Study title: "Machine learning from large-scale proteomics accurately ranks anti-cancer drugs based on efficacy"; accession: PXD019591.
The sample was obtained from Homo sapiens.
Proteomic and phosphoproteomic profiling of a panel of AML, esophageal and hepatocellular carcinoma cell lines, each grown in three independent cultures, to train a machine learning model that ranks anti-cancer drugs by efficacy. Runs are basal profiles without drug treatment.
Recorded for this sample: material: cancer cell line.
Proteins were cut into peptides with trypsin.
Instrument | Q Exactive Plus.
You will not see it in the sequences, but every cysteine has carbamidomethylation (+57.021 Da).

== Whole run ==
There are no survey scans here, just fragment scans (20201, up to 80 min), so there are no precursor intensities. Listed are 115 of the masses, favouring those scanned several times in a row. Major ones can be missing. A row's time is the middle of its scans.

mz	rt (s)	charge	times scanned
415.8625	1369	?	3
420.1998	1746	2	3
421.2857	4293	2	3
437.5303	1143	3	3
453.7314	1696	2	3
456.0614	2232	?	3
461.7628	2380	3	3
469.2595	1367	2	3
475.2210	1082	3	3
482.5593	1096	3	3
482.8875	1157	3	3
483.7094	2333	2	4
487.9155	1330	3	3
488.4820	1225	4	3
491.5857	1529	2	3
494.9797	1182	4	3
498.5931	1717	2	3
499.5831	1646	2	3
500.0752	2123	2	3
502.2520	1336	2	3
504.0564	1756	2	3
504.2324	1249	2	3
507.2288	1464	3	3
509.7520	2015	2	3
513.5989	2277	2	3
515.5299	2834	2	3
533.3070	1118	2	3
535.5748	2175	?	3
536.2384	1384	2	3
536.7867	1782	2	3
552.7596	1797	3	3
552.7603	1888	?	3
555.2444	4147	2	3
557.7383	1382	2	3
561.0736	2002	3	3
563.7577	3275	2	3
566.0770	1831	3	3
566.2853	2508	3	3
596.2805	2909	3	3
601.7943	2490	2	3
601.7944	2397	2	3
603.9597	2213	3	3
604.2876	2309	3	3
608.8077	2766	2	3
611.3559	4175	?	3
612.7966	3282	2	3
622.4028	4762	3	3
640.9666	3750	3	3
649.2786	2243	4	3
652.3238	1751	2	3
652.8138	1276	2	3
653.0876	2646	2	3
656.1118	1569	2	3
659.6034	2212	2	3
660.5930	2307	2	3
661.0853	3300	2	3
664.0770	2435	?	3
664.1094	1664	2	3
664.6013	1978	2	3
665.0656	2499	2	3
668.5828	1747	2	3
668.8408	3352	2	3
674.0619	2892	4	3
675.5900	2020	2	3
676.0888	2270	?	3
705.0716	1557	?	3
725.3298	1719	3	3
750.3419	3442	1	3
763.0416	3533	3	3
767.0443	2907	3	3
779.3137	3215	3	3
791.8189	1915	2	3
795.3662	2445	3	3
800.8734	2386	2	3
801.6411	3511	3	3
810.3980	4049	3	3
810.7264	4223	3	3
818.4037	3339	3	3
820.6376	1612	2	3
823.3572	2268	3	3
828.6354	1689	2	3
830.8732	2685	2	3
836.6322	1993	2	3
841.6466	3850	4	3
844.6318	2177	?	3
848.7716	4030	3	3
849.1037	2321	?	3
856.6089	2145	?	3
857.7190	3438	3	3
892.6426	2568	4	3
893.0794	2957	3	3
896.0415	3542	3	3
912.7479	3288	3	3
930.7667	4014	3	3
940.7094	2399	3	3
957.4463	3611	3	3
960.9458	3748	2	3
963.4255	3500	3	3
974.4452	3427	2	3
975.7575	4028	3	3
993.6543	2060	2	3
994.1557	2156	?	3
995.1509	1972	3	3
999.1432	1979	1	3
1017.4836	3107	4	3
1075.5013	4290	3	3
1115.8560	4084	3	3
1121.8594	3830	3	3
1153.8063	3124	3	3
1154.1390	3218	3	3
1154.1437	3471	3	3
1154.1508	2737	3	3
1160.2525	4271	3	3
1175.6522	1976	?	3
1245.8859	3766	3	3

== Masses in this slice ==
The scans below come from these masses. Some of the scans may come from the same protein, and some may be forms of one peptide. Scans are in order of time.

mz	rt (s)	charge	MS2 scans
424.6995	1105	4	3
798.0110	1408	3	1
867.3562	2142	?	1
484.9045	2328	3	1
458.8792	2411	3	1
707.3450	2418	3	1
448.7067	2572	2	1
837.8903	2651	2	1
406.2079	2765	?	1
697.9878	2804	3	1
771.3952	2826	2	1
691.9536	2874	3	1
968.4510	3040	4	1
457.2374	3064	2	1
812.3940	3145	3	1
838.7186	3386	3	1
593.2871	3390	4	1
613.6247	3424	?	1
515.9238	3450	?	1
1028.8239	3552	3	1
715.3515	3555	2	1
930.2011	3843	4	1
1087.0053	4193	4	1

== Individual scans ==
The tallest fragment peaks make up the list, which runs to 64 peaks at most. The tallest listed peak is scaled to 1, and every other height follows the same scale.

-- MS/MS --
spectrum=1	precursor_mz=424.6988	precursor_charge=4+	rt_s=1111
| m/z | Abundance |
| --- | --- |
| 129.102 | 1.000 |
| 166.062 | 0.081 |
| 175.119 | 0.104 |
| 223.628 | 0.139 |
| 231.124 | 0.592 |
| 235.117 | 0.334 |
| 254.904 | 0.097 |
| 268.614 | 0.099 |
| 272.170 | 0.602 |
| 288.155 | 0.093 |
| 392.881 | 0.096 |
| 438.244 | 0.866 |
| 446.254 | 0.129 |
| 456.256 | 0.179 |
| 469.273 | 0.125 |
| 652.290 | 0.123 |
Explained peaks: no ion series assigned
Proposed sequence: unassigned

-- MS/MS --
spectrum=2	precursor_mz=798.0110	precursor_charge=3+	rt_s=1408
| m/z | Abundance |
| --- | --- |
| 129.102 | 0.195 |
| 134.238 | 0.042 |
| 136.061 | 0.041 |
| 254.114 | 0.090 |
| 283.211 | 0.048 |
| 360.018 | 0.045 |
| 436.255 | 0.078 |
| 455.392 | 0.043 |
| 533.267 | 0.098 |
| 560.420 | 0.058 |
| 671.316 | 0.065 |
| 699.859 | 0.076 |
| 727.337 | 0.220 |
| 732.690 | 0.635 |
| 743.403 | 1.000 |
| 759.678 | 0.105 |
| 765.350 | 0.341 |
Explained peaks:
m/z 743.403: y7
m/z 765.350: parent-98^3
m/z 533.267: y5
m/z 254.114: b3-98
m/z 436.255: y8^2
Proposed sequence: S[Phospho]PSDAGRS[Phospho]SGDESKKPLPSSSR [10%]; alternatively S[Phospho]PSDAGRSS[Phospho]GDESKKPLPSSSR [10%]; alternatively S[Phospho]PSDAGRSSGDES[Phospho]KKPLPSSSR [10%]; alternatively S[Phospho]PS[Phospho]DAGRSSGDESKKPLPSSSR [10%]
Source protein: Neuron navigator 2 (NAV2, Q8IVL1), if the peptide is right

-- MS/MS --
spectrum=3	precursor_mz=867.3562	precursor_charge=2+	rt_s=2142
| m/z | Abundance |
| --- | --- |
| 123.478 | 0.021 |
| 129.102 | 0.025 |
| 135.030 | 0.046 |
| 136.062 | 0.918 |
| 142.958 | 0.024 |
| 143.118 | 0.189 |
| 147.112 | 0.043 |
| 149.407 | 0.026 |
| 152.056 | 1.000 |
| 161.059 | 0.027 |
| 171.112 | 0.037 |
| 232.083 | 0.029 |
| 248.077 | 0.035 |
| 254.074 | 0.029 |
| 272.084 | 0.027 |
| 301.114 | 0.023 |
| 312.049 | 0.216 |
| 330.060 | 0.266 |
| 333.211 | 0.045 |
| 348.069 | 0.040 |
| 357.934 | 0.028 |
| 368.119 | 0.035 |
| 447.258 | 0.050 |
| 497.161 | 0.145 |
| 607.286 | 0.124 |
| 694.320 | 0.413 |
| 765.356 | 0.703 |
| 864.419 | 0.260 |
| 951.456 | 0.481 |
Explained peaks:
m/z 765.356: y7
m/z 951.456: y9
m/z 694.320: y6
m/z 864.419: y8
m/z 143.118: a2
m/z 607.286: y5
m/z 447.258: y4
m/z 333.211: y3
m/z 147.112: y1
m/z 171.112: b2
m/z 368.119: internal ISS[Phospho]
m/z 129.102: y1-18
Proposed sequence: GISS[Phospho]DNESVASCNSVK [55%]; alternatively GIS[Phospho]SDNESVASCNSVK [45%]
Source protein: Neuron navigator 2 (NAV2, Q8IVL1)

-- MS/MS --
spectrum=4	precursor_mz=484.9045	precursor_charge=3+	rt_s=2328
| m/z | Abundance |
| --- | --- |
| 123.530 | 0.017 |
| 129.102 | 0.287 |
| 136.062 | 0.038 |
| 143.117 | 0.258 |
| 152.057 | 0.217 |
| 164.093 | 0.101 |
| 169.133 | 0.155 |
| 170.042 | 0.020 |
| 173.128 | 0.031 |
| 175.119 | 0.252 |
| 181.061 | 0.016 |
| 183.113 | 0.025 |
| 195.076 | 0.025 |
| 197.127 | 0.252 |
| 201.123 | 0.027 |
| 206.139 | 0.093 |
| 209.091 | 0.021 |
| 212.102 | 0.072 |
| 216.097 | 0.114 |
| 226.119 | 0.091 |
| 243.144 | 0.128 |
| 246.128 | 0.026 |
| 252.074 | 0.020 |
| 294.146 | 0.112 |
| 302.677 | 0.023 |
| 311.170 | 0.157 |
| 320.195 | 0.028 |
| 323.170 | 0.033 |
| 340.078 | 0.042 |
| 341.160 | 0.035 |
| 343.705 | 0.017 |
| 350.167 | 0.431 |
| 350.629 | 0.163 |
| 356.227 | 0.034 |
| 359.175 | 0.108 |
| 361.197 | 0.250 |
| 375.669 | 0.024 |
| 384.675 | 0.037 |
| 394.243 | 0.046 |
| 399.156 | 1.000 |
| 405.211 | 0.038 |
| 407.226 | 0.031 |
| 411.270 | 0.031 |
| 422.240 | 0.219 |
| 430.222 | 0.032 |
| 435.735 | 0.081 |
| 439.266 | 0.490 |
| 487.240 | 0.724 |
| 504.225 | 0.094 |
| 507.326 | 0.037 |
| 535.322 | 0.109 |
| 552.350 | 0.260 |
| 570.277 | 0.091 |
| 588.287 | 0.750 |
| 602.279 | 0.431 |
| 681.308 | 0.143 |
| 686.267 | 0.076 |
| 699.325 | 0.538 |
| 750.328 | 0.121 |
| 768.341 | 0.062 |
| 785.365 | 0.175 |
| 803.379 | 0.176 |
Explained peaks:
m/z 399.156: y6-17^2
m/z 588.287: y5-98
m/z 487.240: y4-98
m/z 439.266: b4
m/z 552.350: b5
m/z 197.127: internal PV
m/z 175.119: y1
m/z 361.197: y2
m/z 422.240: b4-17
m/z 803.379: y7-98
m/z 311.170: internal NPV
m/z 169.133: internal PV-28
m/z 243.144: b2
m/z 216.097: internal SQ
m/z 535.322: b5-17
m/z 226.119: b2-17
m/z 686.267: y5
m/z 212.102: internal NP
m/z 323.170: b3-17
m/z 430.222: y3-98
m/z 173.128: internal IS-28
m/z 411.270: a4
m/z 320.195: b6^2
m/z 201.123: internal IS
m/z 183.113: internal IS-18
Proposed sequence: KNPVISQTGS[Phospho]WR [98%]
Source protein: Neuron navigator 2 (NAV2, Q8IVL1)

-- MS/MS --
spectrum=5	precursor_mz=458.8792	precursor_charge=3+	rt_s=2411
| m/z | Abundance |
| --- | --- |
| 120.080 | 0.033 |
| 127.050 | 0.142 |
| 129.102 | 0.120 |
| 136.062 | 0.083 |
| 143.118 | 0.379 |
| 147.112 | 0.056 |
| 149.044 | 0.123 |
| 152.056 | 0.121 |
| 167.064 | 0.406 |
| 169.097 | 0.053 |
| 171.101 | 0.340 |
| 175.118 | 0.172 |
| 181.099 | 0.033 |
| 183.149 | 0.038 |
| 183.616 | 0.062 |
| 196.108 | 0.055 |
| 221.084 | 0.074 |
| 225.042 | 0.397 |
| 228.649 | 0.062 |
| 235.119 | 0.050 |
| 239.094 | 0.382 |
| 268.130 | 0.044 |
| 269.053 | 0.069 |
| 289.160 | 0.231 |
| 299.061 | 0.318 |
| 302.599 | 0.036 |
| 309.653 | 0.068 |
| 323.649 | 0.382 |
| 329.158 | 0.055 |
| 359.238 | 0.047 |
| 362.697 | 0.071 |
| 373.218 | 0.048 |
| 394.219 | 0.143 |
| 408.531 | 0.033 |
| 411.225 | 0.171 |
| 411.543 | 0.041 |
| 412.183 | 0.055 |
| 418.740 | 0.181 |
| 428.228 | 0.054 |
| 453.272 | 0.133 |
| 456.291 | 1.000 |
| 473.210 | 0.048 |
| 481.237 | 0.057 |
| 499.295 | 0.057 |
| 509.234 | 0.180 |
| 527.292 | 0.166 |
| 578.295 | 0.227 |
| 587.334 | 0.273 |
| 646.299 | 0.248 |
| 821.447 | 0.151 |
Explained peaks:
m/z 456.291: y4
m/z 587.334: y5
m/z 175.118: y1
m/z 411.225: y7^2
m/z 821.447: y7
m/z 362.697: y6^2
m/z 269.053: b2
m/z 228.649: y4^2
m/z 359.238: y3
m/z 268.130: b3-98
Proposed sequence: TS[Phospho]PTSPHMPALR [85%]; alternatively T[Phospho]SPTSPHMPALR [10%]
Source protein: Transcription factor SOX-5 (SOX5, P35711)

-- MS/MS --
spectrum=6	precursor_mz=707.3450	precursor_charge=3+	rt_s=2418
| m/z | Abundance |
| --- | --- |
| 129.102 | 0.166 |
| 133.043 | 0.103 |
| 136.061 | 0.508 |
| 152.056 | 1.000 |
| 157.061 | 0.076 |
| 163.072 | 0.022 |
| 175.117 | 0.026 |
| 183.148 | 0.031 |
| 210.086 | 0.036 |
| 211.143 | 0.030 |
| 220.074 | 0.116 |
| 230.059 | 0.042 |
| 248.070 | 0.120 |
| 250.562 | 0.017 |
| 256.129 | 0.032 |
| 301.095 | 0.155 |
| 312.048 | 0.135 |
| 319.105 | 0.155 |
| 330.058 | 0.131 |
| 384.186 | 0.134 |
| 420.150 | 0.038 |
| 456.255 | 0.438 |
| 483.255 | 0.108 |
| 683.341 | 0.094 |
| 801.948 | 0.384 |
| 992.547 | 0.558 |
Explained peaks:
m/z 992.547: y10-98
m/z 456.255: y4
m/z 801.948: y16-98^2
m/z 319.105: b3
m/z 301.095: b3-18
m/z 384.186: internal PSAQ
m/z 248.070: b2
m/z 220.074: a2
m/z 483.255: internal PSAQV
m/z 133.043: a1
m/z 683.341: y7-98
m/z 230.059: b2-18
m/z 420.150: b4
m/z 256.129: internal PSA
m/z 183.148: internal PI-28
m/z 211.143: internal PI
m/z 175.117: y1
Proposed sequence: CSATPSAQVKPIVSAS[Phospho]PPSR [60%]; alternatively CSATPSAQVKPIVS[Phospho]ASPPSR [25%]
Source protein: RNA-binding protein 33 (RBM33, Q96EV2)

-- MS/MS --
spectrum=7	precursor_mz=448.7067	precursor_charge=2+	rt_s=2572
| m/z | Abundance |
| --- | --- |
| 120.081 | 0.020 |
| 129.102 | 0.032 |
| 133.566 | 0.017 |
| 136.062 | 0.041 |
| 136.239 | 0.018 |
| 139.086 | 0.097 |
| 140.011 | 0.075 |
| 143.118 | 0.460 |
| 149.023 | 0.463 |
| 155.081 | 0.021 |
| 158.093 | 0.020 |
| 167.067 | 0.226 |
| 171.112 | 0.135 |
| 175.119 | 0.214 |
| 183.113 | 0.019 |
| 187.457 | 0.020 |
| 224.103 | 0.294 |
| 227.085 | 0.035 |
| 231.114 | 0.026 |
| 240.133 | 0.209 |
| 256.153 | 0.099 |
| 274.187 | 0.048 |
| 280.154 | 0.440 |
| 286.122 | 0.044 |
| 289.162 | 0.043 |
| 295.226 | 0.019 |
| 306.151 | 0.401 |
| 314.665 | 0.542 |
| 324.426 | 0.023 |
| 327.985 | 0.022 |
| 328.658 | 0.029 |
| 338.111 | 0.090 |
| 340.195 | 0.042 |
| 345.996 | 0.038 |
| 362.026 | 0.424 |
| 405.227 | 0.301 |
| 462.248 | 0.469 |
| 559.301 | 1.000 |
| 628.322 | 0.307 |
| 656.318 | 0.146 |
Explained peaks:
m/z 559.301: y5
m/z 314.665: y6-98^2
m/z 462.248: y4
m/z 143.118: a2
m/z 280.154: y5^2
m/z 628.322: y6-98
m/z 405.227: y3
m/z 175.119: y1
m/z 240.133: b3-98
m/z 171.112: b2
m/z 338.111: b3
m/z 274.187: y2
m/z 286.122: internal PGM
m/z 231.114: internal MV
m/z 155.081: internal PG
m/z 158.093: y1-17
Proposed sequence: GLS[Phospho]PGMVR [99%]
Source protein: Filamin-A (FLNA, P21333)

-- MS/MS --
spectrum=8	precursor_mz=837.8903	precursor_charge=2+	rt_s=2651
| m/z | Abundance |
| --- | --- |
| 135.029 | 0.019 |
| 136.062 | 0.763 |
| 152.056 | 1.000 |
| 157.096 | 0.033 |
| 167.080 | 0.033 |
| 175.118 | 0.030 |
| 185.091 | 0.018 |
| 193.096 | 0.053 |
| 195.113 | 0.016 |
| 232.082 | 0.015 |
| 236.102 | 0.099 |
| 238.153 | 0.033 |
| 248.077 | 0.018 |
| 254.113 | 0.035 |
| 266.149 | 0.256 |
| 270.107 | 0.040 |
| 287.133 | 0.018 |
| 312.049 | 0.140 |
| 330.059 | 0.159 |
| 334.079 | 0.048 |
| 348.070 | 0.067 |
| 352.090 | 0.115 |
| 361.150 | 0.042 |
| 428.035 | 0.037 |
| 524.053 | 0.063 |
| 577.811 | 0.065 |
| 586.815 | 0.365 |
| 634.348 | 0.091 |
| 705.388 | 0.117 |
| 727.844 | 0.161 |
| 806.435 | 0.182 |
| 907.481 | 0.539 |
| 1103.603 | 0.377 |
Explained peaks:
m/z 907.481: y9
m/z 1103.603: y11
m/z 586.815: y12-98^2
m/z 806.435: y8
m/z 727.844: y14^2
m/z 705.388: y7
m/z 352.090: internal PSS[Phospho]
m/z 634.348: y6
m/z 193.096: a2
m/z 334.079: internal PSS[Phospho]-18
m/z 175.118: y1
Proposed sequence: GYPSS[Phospho]PVTTASGTTLR [90%]
Source protein: Chromodomain-helicase-DNA-binding protein 8 (CHD8, Q9HCK8)

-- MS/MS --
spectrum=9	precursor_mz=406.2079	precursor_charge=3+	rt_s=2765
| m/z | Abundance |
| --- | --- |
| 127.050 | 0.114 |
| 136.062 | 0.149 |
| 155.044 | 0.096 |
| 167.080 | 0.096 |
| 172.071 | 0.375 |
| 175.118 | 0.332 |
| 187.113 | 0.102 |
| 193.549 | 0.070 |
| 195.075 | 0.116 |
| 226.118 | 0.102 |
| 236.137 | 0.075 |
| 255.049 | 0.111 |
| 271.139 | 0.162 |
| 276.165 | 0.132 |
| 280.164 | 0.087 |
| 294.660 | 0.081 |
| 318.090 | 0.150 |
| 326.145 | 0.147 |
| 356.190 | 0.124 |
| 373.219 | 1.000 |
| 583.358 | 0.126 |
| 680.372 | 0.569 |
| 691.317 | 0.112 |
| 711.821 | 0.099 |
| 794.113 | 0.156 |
Explained peaks:
m/z 373.219: y3
m/z 172.071: b2
m/z 175.118: y1
m/z 271.139: b3
m/z 276.165: y2
m/z 583.358: y5
m/z 356.190: y3-17
m/z 187.113: y3^2
m/z 155.044: b2-17
Proposed sequence: GNVVPS[Phospho]PLPTR [99%]
Source protein: Calcium-regulated heat-stable protein 1 (CARHSP1, Q9Y2V2)

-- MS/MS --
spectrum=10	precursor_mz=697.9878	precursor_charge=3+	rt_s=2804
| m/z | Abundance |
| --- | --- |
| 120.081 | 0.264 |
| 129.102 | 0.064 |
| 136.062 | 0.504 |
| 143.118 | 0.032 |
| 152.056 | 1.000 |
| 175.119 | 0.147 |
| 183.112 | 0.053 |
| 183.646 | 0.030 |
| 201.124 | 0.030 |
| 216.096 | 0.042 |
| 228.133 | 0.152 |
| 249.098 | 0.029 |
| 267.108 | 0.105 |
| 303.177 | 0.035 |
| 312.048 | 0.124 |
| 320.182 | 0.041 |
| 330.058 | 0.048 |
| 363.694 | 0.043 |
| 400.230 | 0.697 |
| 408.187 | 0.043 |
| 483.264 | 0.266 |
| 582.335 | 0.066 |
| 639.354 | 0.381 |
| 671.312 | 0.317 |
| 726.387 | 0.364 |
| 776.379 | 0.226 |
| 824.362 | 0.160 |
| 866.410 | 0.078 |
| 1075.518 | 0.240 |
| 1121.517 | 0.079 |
Explained peaks:
m/z 400.230: y3
m/z 639.354: y6-98
m/z 726.387: y7-98
m/z 671.312: y12-98^2
m/z 483.264: y4-98
m/z 120.081: immonium F
m/z 1075.518: y10-98
m/z 776.379: y14-98^2
m/z 824.362: y7
m/z 228.133: b3
m/z 175.119: y1
m/z 267.108: internal HE
m/z 1121.517: b11
m/z 582.335: y5-98
m/z 363.694: y7-98^2
m/z 216.096: internal NT
m/z 320.182: y6-98^2
m/z 303.177: y2
m/z 249.098: internal HE-18
Proposed sequence: GGLNTPLHESDFSGVT[Phospho]PQR [99%]
Source protein: Cell division cycle 5-like protein (CDC5L, Q99459)

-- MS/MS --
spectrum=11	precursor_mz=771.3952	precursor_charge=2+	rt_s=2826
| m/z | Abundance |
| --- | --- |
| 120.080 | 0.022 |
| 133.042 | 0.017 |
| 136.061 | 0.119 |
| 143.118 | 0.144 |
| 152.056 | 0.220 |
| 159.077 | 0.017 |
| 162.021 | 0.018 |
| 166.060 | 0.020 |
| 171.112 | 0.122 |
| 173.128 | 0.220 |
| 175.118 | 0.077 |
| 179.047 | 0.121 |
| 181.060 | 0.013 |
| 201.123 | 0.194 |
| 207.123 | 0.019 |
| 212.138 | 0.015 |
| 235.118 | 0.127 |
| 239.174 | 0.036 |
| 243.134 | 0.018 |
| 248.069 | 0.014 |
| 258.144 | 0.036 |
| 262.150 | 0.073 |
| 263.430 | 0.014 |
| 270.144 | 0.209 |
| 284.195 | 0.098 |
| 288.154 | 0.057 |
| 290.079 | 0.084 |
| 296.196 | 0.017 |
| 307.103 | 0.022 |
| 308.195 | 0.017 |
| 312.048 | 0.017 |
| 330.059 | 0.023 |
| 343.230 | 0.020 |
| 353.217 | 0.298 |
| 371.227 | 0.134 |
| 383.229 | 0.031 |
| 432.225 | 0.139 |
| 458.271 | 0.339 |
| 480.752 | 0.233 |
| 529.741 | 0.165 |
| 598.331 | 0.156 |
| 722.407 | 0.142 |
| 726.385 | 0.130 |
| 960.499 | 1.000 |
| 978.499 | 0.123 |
Explained peaks:
m/z 960.499: y9-98
m/z 458.271: y4
m/z 353.217: b4-18
m/z 480.752: y9-98^2
m/z 173.128: internal LS-28
m/z 201.123: internal LS
m/z 529.741: y9^2
m/z 598.331: y6-98
m/z 143.118: a2
m/z 722.407: parent-98^2
m/z 432.225: y8-98^2
m/z 371.227: b4
m/z 726.385: y7-98
m/z 235.118: internal PH
m/z 171.112: b2
m/z 284.195: b3
m/z 175.118: y1
m/z 262.150: y2
m/z 343.230: a4
m/z 207.123: internal PH-28
Proposed sequence: GILSLPHQAS[Phospho]PVSR [99%]
Source protein: E3 SUMO-protein ligase PIAS1 (PIAS1, O75925)

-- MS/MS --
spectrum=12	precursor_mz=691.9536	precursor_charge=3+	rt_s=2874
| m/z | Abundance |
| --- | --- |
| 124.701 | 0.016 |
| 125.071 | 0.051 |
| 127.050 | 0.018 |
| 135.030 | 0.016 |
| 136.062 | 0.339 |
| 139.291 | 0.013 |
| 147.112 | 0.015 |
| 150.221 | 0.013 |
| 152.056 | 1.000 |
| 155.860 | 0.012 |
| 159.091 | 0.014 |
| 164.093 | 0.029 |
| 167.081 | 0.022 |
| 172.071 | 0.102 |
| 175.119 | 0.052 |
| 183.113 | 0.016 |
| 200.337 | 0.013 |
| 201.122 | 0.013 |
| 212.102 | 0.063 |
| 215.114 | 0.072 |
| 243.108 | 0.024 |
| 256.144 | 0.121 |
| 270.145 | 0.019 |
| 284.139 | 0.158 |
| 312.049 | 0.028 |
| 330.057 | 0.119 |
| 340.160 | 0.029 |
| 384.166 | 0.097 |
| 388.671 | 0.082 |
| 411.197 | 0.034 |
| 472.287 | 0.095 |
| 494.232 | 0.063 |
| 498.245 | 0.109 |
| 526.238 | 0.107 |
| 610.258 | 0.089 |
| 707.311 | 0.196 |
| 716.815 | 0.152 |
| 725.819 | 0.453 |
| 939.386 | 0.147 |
Explained peaks:
m/z 725.819: y14-98^2
m/z 707.311: y6
m/z 939.386: y8-98
m/z 498.245: a6
m/z 526.238: b6
m/z 172.071: b3
m/z 610.258: y5
m/z 388.671: y7-98^2
m/z 215.114: a4
m/z 212.102: internal PGG
m/z 175.119: y1
m/z 411.197: internal PGGAQ
m/z 340.160: b5
m/z 243.108: b4
m/z 159.091: immonium W
Proposed sequence: GGGAPWPGGAQTYS[Phospho]PSSTCR [90%]
Source protein: Protein MTSS 2 (MTSS2, Q765P7)

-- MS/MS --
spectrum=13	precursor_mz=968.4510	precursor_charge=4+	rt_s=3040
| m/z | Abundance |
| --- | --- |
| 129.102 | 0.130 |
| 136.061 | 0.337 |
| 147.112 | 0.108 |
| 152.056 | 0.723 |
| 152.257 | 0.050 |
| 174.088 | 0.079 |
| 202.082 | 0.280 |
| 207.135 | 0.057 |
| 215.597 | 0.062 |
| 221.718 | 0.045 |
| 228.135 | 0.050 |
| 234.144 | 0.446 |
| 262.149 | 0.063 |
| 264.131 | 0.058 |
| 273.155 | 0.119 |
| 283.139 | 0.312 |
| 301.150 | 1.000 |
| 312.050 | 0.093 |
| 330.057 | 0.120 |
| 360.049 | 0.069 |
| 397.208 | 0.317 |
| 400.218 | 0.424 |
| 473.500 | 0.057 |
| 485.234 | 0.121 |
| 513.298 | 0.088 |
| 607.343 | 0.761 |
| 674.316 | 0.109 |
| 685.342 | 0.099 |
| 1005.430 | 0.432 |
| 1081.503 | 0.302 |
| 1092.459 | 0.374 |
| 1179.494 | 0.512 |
Explained peaks:
m/z 301.150: b3
m/z 607.343: y5
m/z 1179.494: y11
m/z 234.144: y2
m/z 1005.430: y9
m/z 400.218: b4
m/z 1092.459: y10
m/z 397.208: y3
m/z 283.139: b3-18
m/z 1081.503: y11-98
m/z 202.082: b2
m/z 129.102: y1-18
m/z 485.234: internal PSGSGV
m/z 273.155: a3
m/z 147.112: y1
m/z 513.298: b5
m/z 174.088: a2
m/z 228.135: internal NL
Proposed sequence: NSVVISNPHATMTQQGNLDSPSGSGVLSSGSSS[Phospho]PLYSK [65%]; alternatively NSVVISNPHATMTQQGNLDSPSGSGVLSSGSS[Phospho]SPLYSK [15%]; alternatively NSVVISNPHATMTQQGNLDSPSGSGVLSSGS[Phospho]SSPLYSK [10%]
Source protein: Neuron navigator 2 (NAV2, Q8IVL1)

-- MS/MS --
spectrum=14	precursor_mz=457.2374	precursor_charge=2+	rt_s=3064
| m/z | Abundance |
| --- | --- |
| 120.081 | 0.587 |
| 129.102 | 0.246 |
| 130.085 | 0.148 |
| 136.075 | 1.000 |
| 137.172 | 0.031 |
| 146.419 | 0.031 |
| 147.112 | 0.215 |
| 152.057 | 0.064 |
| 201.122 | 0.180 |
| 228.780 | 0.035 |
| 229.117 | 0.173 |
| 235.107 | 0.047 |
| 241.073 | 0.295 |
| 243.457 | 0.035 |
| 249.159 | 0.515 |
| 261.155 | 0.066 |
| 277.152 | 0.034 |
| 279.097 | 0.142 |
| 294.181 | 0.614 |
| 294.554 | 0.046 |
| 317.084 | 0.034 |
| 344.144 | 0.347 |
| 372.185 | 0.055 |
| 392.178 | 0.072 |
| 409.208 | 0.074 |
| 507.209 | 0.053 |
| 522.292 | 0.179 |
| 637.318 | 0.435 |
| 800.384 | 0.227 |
Explained peaks:
m/z 136.075: immonium Y
m/z 120.081: immonium F
m/z 249.159: a2
m/z 637.318: y5
m/z 129.102: y1-18
m/z 800.384: y6
m/z 147.112: y1
m/z 522.292: y4
m/z 130.085: y1-17
m/z 279.097: internal YD
m/z 392.178: b3
m/z 507.209: b4
m/z 277.152: b2
Proposed sequence: IYDDFLK [95%]
Source protein: PCNA-interacting partner (PARPBP, Q9NWS1)

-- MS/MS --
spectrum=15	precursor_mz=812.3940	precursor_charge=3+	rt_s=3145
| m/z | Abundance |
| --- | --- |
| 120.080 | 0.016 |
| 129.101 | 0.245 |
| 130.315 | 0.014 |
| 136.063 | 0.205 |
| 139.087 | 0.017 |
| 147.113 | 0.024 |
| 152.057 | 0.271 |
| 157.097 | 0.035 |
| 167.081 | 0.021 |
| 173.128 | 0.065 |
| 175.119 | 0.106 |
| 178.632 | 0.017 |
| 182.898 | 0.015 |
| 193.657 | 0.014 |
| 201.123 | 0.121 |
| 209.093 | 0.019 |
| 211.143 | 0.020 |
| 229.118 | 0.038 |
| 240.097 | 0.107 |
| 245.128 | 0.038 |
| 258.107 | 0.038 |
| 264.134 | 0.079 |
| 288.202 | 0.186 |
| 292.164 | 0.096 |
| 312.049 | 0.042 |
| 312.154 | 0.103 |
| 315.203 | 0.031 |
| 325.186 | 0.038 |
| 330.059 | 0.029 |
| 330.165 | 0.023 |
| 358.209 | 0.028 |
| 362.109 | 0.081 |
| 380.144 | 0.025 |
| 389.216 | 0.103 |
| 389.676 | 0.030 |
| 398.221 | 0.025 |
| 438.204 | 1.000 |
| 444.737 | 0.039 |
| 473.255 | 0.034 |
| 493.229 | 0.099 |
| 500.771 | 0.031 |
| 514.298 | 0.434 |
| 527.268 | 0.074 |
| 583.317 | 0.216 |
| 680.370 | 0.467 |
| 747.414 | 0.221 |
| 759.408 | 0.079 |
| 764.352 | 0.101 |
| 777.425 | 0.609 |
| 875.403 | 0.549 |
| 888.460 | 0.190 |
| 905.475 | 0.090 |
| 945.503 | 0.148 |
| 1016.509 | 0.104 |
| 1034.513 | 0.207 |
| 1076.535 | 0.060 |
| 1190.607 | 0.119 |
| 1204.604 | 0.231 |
Explained peaks:
m/z 438.204: y7^2
m/z 777.425: y7-98
m/z 875.403: y7
m/z 680.370: y6-98
m/z 514.298: y4
m/z 129.101: internal GV-28
m/z 1204.604: b11
m/z 583.317: y5-98
m/z 288.202: y2
m/z 945.503: b8
m/z 201.123: b2
m/z 1190.607: y11-98
m/z 240.097: internal EQ-18
m/z 175.119: y1
m/z 312.154: b3-18
m/z 389.216: y7-98^2
m/z 493.229: b4
m/z 292.164: y5-98^2
m/z 905.475: y8-98
m/z 362.109: internal PPS[Phospho]
m/z 527.268: internal PLNMA
m/z 173.128: a2
m/z 1076.535: b9
m/z 325.186: internal PLN
m/z 258.107: internal EQ
m/z 229.118: internal VE
m/z 157.097: internal GV
m/z 473.255: b8^2
m/z 389.676: y6^2
m/z 380.144: internal SEY
m/z 330.165: b3
m/z 211.143: internal PL
Proposed sequence: ISEYKPLNMAGVEQPPS[Phospho]PELR [99%]
Source protein: Lethal(3)malignant brain tumor-like protein 1 (L3MBTL1, Q9Y468)

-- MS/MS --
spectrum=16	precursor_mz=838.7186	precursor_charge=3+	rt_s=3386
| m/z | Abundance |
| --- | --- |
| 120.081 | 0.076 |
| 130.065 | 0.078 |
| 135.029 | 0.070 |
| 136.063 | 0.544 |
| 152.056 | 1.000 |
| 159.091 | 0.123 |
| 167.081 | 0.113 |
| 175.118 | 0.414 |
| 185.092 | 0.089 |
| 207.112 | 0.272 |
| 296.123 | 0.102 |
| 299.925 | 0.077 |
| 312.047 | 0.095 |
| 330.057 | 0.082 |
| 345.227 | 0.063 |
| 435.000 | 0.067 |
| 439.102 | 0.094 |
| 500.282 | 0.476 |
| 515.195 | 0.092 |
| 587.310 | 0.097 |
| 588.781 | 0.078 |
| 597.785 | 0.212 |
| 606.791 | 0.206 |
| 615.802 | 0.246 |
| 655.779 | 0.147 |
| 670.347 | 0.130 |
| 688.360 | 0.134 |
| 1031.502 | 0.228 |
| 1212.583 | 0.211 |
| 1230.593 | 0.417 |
Explained peaks:
m/z 500.282: y4
m/z 1230.593: y11
m/z 175.118: y1
m/z 207.112: a2
m/z 615.802: y11^2
m/z 1212.583: y11-18
m/z 606.791: y11-18^2
m/z 688.360: y6
m/z 670.347: y6-18
m/z 167.081: internal PS-18
m/z 587.310: y5
m/z 185.092: internal PS
m/z 120.081: immonium F
Proposed sequence: SFNSDS[Phospho]PSIIGVPSETQTSPVER [30%]; alternatively S[Phospho]FNSDSPSIIGVPSETQTSPVER [10%]; alternatively SFNS[Phospho]DSPSIIGVPSETQTSPVER [5%]; alternatively SFNSDSPS[Phospho]IIGVPSETQTSPVER [5%]
Source protein: Uncharacterized protein KIAA1958 (KIAA1958, Q8N8K9), if the peptide is right

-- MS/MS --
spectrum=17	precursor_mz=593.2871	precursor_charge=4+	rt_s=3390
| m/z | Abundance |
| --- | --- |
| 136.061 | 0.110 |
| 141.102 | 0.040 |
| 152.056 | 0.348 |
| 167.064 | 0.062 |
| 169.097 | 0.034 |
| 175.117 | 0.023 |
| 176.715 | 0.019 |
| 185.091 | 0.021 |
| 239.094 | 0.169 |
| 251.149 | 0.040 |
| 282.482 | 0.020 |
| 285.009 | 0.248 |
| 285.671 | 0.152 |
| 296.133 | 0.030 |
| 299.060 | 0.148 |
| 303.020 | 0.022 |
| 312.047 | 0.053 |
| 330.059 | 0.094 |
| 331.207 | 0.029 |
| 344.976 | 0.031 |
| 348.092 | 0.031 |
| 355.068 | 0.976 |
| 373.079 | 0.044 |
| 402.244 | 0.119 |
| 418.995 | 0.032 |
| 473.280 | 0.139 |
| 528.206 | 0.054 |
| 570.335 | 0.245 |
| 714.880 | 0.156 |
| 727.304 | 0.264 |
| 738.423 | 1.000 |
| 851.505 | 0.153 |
Explained peaks:
m/z 738.423: y8
m/z 727.304: b7-98
m/z 570.335: y6
m/z 714.880: y15-18^2
m/z 851.505: y9
m/z 285.671: y6^2
m/z 473.280: y5
m/z 402.244: y4
m/z 528.206: b5-98
m/z 251.149: internal HL
m/z 141.102: internal PA-28
m/z 169.097: internal PA
m/z 348.092: b3-18
m/z 296.133: internal SAH
m/z 331.207: y3
m/z 175.117: y1
Proposed sequence: S[Phospho]PTMEQAVQTASAHLPAPAAVGR [50%]; alternatively SPT[Phospho]MEQAVQTASAHLPAPAAVGR [25%]; alternatively SPTMEQAVQTAS[Phospho]AHLPAPAAVGR [10%]; alternatively SPTMEQAVQT[Phospho]ASAHLPAPAAVGR [5%]
Source protein: Protein LSM14 homolog A (LSM14A, Q8ND56)

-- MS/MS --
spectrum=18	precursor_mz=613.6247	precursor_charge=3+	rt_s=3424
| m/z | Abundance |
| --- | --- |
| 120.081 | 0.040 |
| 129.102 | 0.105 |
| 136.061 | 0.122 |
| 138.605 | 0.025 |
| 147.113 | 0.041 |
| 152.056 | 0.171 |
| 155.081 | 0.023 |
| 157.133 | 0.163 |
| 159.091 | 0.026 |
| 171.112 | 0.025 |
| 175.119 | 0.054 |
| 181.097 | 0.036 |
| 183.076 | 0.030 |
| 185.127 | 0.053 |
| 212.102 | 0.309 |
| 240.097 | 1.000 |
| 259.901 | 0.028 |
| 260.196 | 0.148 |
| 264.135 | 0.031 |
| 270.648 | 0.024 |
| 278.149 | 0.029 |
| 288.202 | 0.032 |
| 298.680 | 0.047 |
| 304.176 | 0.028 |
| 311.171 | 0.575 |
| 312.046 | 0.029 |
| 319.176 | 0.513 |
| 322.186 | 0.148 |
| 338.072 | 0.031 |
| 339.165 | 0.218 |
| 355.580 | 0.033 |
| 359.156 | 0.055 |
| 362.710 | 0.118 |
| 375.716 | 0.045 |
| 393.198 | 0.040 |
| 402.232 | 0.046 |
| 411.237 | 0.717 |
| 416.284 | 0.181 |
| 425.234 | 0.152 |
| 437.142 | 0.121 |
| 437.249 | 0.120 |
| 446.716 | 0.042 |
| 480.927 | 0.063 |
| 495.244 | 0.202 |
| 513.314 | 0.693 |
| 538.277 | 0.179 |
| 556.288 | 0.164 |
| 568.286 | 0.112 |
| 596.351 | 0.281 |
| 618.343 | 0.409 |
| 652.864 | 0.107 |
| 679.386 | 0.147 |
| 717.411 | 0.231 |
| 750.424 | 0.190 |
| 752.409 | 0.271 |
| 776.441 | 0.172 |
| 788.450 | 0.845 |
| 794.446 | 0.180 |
Explained peaks:
m/z 513.314: y4
m/z 596.351: y5-98
m/z 752.409: b7-98
m/z 495.244: y8^2
m/z 794.446: y7-98
m/z 538.277: b5-18
m/z 556.288: b5
m/z 157.133: a2
m/z 425.234: b8-98^2
m/z 322.186: b3
m/z 175.119: y1
m/z 185.127: b2
m/z 298.680: y5-98^2
m/z 446.716: y7^2
m/z 120.081: immonium F
m/z 288.202: y2
m/z 304.176: b3-18
Proposed sequence: ALHSFIT[Phospho]PPTT[Phospho]PQLR [98%]
Source protein: Kinase suppressor of Ras 1 (KSR1, Q8IVT5)

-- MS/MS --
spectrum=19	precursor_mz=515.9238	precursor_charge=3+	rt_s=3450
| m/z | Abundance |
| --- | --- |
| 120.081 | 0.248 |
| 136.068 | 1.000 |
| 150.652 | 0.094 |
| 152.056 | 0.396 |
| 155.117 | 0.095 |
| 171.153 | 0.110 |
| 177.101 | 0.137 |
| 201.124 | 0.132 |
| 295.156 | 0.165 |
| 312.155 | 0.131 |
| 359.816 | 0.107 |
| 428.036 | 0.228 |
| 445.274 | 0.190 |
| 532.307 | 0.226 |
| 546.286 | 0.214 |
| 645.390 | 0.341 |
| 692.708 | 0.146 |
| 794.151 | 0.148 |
Explained peaks:
m/z 645.390: y6
m/z 532.307: y5
m/z 445.274: y4
m/z 312.155: b3-98
Proposed sequence: LES[Phospho]LSYQLSGLQK [55%]; alternatively LESLS[Phospho]YQLSGLQK [15%]; alternatively LESLSY[Phospho]QLSGLQK [15%]
Source protein: Lamin-B2 (LMNB2, Q03252)

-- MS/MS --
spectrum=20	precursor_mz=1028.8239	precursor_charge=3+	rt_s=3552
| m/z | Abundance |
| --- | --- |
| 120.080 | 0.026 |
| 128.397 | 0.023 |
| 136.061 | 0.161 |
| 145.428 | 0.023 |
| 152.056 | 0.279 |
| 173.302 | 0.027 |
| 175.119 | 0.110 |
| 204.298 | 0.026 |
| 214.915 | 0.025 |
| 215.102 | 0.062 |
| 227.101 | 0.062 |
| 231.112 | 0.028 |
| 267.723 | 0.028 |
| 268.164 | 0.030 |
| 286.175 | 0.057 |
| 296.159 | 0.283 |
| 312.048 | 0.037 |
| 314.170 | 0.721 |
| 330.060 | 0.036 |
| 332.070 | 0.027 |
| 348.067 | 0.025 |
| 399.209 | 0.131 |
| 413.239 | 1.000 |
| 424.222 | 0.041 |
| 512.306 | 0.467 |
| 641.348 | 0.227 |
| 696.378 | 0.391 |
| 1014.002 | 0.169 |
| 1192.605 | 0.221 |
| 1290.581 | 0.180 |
Explained peaks:
m/z 413.239: b4
m/z 314.170: b3
m/z 512.306: b5
m/z 696.378: y6
m/z 296.159: b3-18
m/z 641.348: b6
m/z 1192.605: y12-98
m/z 1290.581: y12
m/z 399.209: y3
m/z 175.119: y1
m/z 215.102: b2
m/z 227.101: internal EP
m/z 286.175: a3
Proposed sequence: [Acetyl]-ATVVVEATEPEPSGSIANPAASTS[Phospho]PSLSHR [65%]; alternatively [Acetyl]-ATVVVEATEPEPSGSIANPAAS[Phospho]TSPSLSHR [20%]; alternatively [Acetyl]-ATVVVEATEPEPSGSIANPAAST[Phospho]SPSLSHR [5%]
Source protein: Microtubule-associated protein 1B (MAP1B, P46821)

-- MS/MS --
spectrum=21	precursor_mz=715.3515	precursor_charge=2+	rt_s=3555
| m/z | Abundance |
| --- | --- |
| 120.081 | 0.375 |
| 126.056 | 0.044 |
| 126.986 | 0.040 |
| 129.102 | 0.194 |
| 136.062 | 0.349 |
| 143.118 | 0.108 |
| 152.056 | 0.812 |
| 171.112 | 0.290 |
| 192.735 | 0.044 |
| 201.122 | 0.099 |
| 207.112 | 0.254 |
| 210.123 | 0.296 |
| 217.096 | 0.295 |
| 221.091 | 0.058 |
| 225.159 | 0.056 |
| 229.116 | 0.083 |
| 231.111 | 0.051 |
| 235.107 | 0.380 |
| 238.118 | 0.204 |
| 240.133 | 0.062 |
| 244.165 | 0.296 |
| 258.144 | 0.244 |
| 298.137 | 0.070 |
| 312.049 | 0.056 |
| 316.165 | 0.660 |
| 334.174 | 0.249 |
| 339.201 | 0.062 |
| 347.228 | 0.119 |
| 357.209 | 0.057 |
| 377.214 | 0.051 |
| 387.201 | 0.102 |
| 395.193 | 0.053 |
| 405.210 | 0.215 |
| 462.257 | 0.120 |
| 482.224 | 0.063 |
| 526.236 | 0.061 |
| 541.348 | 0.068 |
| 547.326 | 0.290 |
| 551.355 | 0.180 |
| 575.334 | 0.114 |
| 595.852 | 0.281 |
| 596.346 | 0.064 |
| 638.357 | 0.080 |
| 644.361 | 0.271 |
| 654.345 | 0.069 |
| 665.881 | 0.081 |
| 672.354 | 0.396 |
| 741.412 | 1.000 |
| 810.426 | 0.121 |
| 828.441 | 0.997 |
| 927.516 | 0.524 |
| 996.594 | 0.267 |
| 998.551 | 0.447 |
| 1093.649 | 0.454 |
Explained peaks:
m/z 741.412: y7-98
m/z 828.441: y8-98
m/z 316.165: b3-18
m/z 927.516: y9-98
m/z 998.551: y10-98
m/z 235.107: b2
m/z 120.081: immonium F
m/z 217.096: b2-18
m/z 171.112: internal VA
m/z 644.361: y6-98
m/z 207.112: a2
m/z 334.174: b3
m/z 258.144: internal SVA
m/z 405.210: b4
m/z 129.102: y1-18
m/z 462.257: y4
m/z 347.228: y3
m/z 575.334: y5
m/z 143.118: internal VA-28
m/z 387.201: b4-18
m/z 201.122: internal LS
m/z 229.116: internal LD
m/z 240.133: internal SVA-18
m/z 357.209: internal SVAV
m/z 377.214: a4
Proposed sequence: FSVAVSPS[Phospho]LDLSK [90%]; alternatively FSVAVS[Phospho]PSLDLSK [5%]
Source protein: Filamin-A (FLNA, P21333)

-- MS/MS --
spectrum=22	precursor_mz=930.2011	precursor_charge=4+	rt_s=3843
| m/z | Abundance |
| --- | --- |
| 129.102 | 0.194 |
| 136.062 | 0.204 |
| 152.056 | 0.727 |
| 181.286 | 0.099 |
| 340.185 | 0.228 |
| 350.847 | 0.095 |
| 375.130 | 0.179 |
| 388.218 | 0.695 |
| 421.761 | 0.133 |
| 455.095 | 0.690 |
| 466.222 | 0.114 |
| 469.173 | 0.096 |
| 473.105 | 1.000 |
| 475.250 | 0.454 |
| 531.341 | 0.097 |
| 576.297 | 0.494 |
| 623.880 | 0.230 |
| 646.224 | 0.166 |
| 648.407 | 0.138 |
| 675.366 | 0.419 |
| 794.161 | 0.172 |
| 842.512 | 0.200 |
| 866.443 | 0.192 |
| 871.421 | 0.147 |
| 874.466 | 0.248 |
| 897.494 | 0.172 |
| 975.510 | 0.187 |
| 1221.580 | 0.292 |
Explained peaks:
m/z 388.218: y4
m/z 576.297: y6
m/z 475.250: y5
m/z 675.366: y7
m/z 1221.580: y12
m/z 874.466: y9
m/z 340.185: internal IPE
m/z 129.102: y1-18
m/z 866.443: b17-98^2
m/z 975.510: y10
m/z 375.130: internal QDM
m/z 871.421: b24^3
Proposed sequence: APS[Phospho]VANVGSHCDLSLKIPEISIQDMTAQVTSPSGK [35%]; alternatively APSVANVGS[Phospho]HCDLSLKIPEISIQDMTAQVTSPSGK [30%]; alternatively APSVANVGSHCDLS[Phospho]LKIPEISIQDMTAQVTSPSGK [20%]
Source protein: Filamin-A (FLNA, P21333)

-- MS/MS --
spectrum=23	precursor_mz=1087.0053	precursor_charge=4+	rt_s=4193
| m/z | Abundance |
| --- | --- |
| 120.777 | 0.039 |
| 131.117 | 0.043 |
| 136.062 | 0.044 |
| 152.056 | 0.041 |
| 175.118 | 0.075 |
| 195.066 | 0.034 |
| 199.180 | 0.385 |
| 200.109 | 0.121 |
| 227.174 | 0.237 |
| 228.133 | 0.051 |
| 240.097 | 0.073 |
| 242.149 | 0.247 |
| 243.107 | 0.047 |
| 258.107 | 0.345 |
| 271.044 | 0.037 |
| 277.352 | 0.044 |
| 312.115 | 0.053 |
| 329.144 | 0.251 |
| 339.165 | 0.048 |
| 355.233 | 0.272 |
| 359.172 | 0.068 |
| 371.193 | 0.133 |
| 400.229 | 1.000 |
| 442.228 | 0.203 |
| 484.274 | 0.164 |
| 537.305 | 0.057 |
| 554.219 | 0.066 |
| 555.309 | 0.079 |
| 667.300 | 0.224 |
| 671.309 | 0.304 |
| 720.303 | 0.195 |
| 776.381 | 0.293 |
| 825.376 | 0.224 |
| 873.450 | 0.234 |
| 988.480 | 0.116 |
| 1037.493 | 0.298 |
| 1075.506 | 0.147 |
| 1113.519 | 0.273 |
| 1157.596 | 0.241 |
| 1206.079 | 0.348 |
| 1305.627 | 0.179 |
Explained peaks:
m/z 400.229: y3
m/z 199.180: a2
m/z 258.107: internal QE
m/z 671.309: y12-98^2
m/z 776.381: y14-98^2
m/z 355.233: b3
m/z 329.144: internal QEA
m/z 242.149: internal LQ
m/z 227.174: b2
m/z 873.450: y8-98
m/z 442.228: internal LQEA
m/z 720.303: y12^2
m/z 484.274: b4
m/z 1075.506: y10-98
m/z 371.193: internal LQE
m/z 988.480: y9-98
m/z 555.309: b5
m/z 175.118: y1
m/z 240.097: internal QE-18
m/z 359.172: internal NLM
m/z 537.305: b5-18
m/z 228.133: internal NL
m/z 243.107: internal QN
Proposed sequence: ILQEAQNLMALTNVDT[Phospho]PLKGGLNT[Phospho]PLHESDFS[Phospho]GVTPQR [25%]; alternatively ILQEAQNLMALTNVDT[Phospho]PLKGGLNT[Phospho]PLHESDFSGVT[Phospho]PQR [20%]; alternatively ILQEAQNLMALT[Phospho]NVDT[Phospho]PLKGGLNTPLHESDFS[Phospho]GVTPQR [15%]; alternatively ILQEAQNLMALT[Phospho]NVDT[Phospho]PLKGGLNTPLHESDFSGVT[Phospho]PQR [15%]
Source protein: Cell division cycle 5-like protein (CDC5L, Q99459), if the peptide is right

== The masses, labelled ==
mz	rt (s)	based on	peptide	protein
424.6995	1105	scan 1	unknown	-
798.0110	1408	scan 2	S[Phospho]PSDAGRS[Phospho]SGDESKKPLPSSSR (only a guess)	NAV2, if the peptide is right
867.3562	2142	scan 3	GISS[Phospho]DNESVASCNSVK (site uncertain)	NAV2
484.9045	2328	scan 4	KNPVISQTGS[Phospho]WR	NAV2
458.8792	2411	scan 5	TS[Phospho]PTSPHMPALR (site uncertain)	SOX5
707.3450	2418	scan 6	CSATPSAQVKPIVSAS[Phospho]PPSR (site uncertain)	RBM33
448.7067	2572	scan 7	GLS[Phospho]PGMVR	FLNA
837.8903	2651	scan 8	GYPSS[Phospho]PVTTASGTTLR	CHD8
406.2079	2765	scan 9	GNVVPS[Phospho]PLPTR	CARHSP1
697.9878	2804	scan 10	GGLNTPLHESDFSGVT[Phospho]PQR	CDC5L
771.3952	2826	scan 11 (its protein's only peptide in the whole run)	GILSLPHQAS[Phospho]PVSR	PIAS1 (rests on one peptide)
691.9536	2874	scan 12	GGGAPWPGGAQTYS[Phospho]PSSTCR	MTSS2
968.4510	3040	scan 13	NSVVISNPHATMTQQGNLDSPSGSGVLSSGSSS[Phospho]PLYSK (site uncertain)	NAV2
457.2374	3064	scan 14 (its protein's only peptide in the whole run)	IYDDFLK	PARPBP (rests on one peptide)
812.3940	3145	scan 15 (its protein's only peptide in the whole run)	ISEYKPLNMAGVEQPPS[Phospho]PELR	L3MBTL1 (rests on one peptide)
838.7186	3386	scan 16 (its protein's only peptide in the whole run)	SFNSDS[Phospho]PSIIGVPSETQTSPVER (only a guess)	KIAA1958, if the peptide is right (rests on one peptide)
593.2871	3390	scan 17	S[Phospho]PTMEQAVQTASAHLPAPAAVGR (site uncertain)	LSM14A
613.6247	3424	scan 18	ALHSFIT[Phospho]PPTT[Phospho]PQLR	KSR1
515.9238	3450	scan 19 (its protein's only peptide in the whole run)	LES[Phospho]LSYQLSGLQK (site uncertain)	LMNB2 (rests on one peptide)
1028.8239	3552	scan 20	[Acetyl]-ATVVVEATEPEPSGSIANPAASTS[Phospho]PSLSHR (site uncertain)	MAP1B
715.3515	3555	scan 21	FSVAVSPS[Phospho]LDLSK (site uncertain)	FLNA
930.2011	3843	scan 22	APS[Phospho]VANVGSHCDLSLKIPEISIQDMTAQVTSPSGK (site uncertain)	FLNA
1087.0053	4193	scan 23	ILQEAQNLMALTNVDT[Phospho]PLKGGLNT[Phospho]PLHESDFS[Phospho]GVTPQR (only a guess)	CDC5L, if the peptide is right

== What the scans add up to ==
- Scans 3, 4 and 13: 3 peptides of Neuron navigator 2 (NAV2, Q8IVL1). These scans cover residues 1050-1061, 1277-1292 and 1344-1381 of its 2488 residues. Scan 2 may belong here too.
- Scans 7, 21 and 22: 3 peptides of Filamin-A (FLNA, P21333). These scans cover residues 961-973, 1457-1464 and 2150-2184 of its 2647 residues.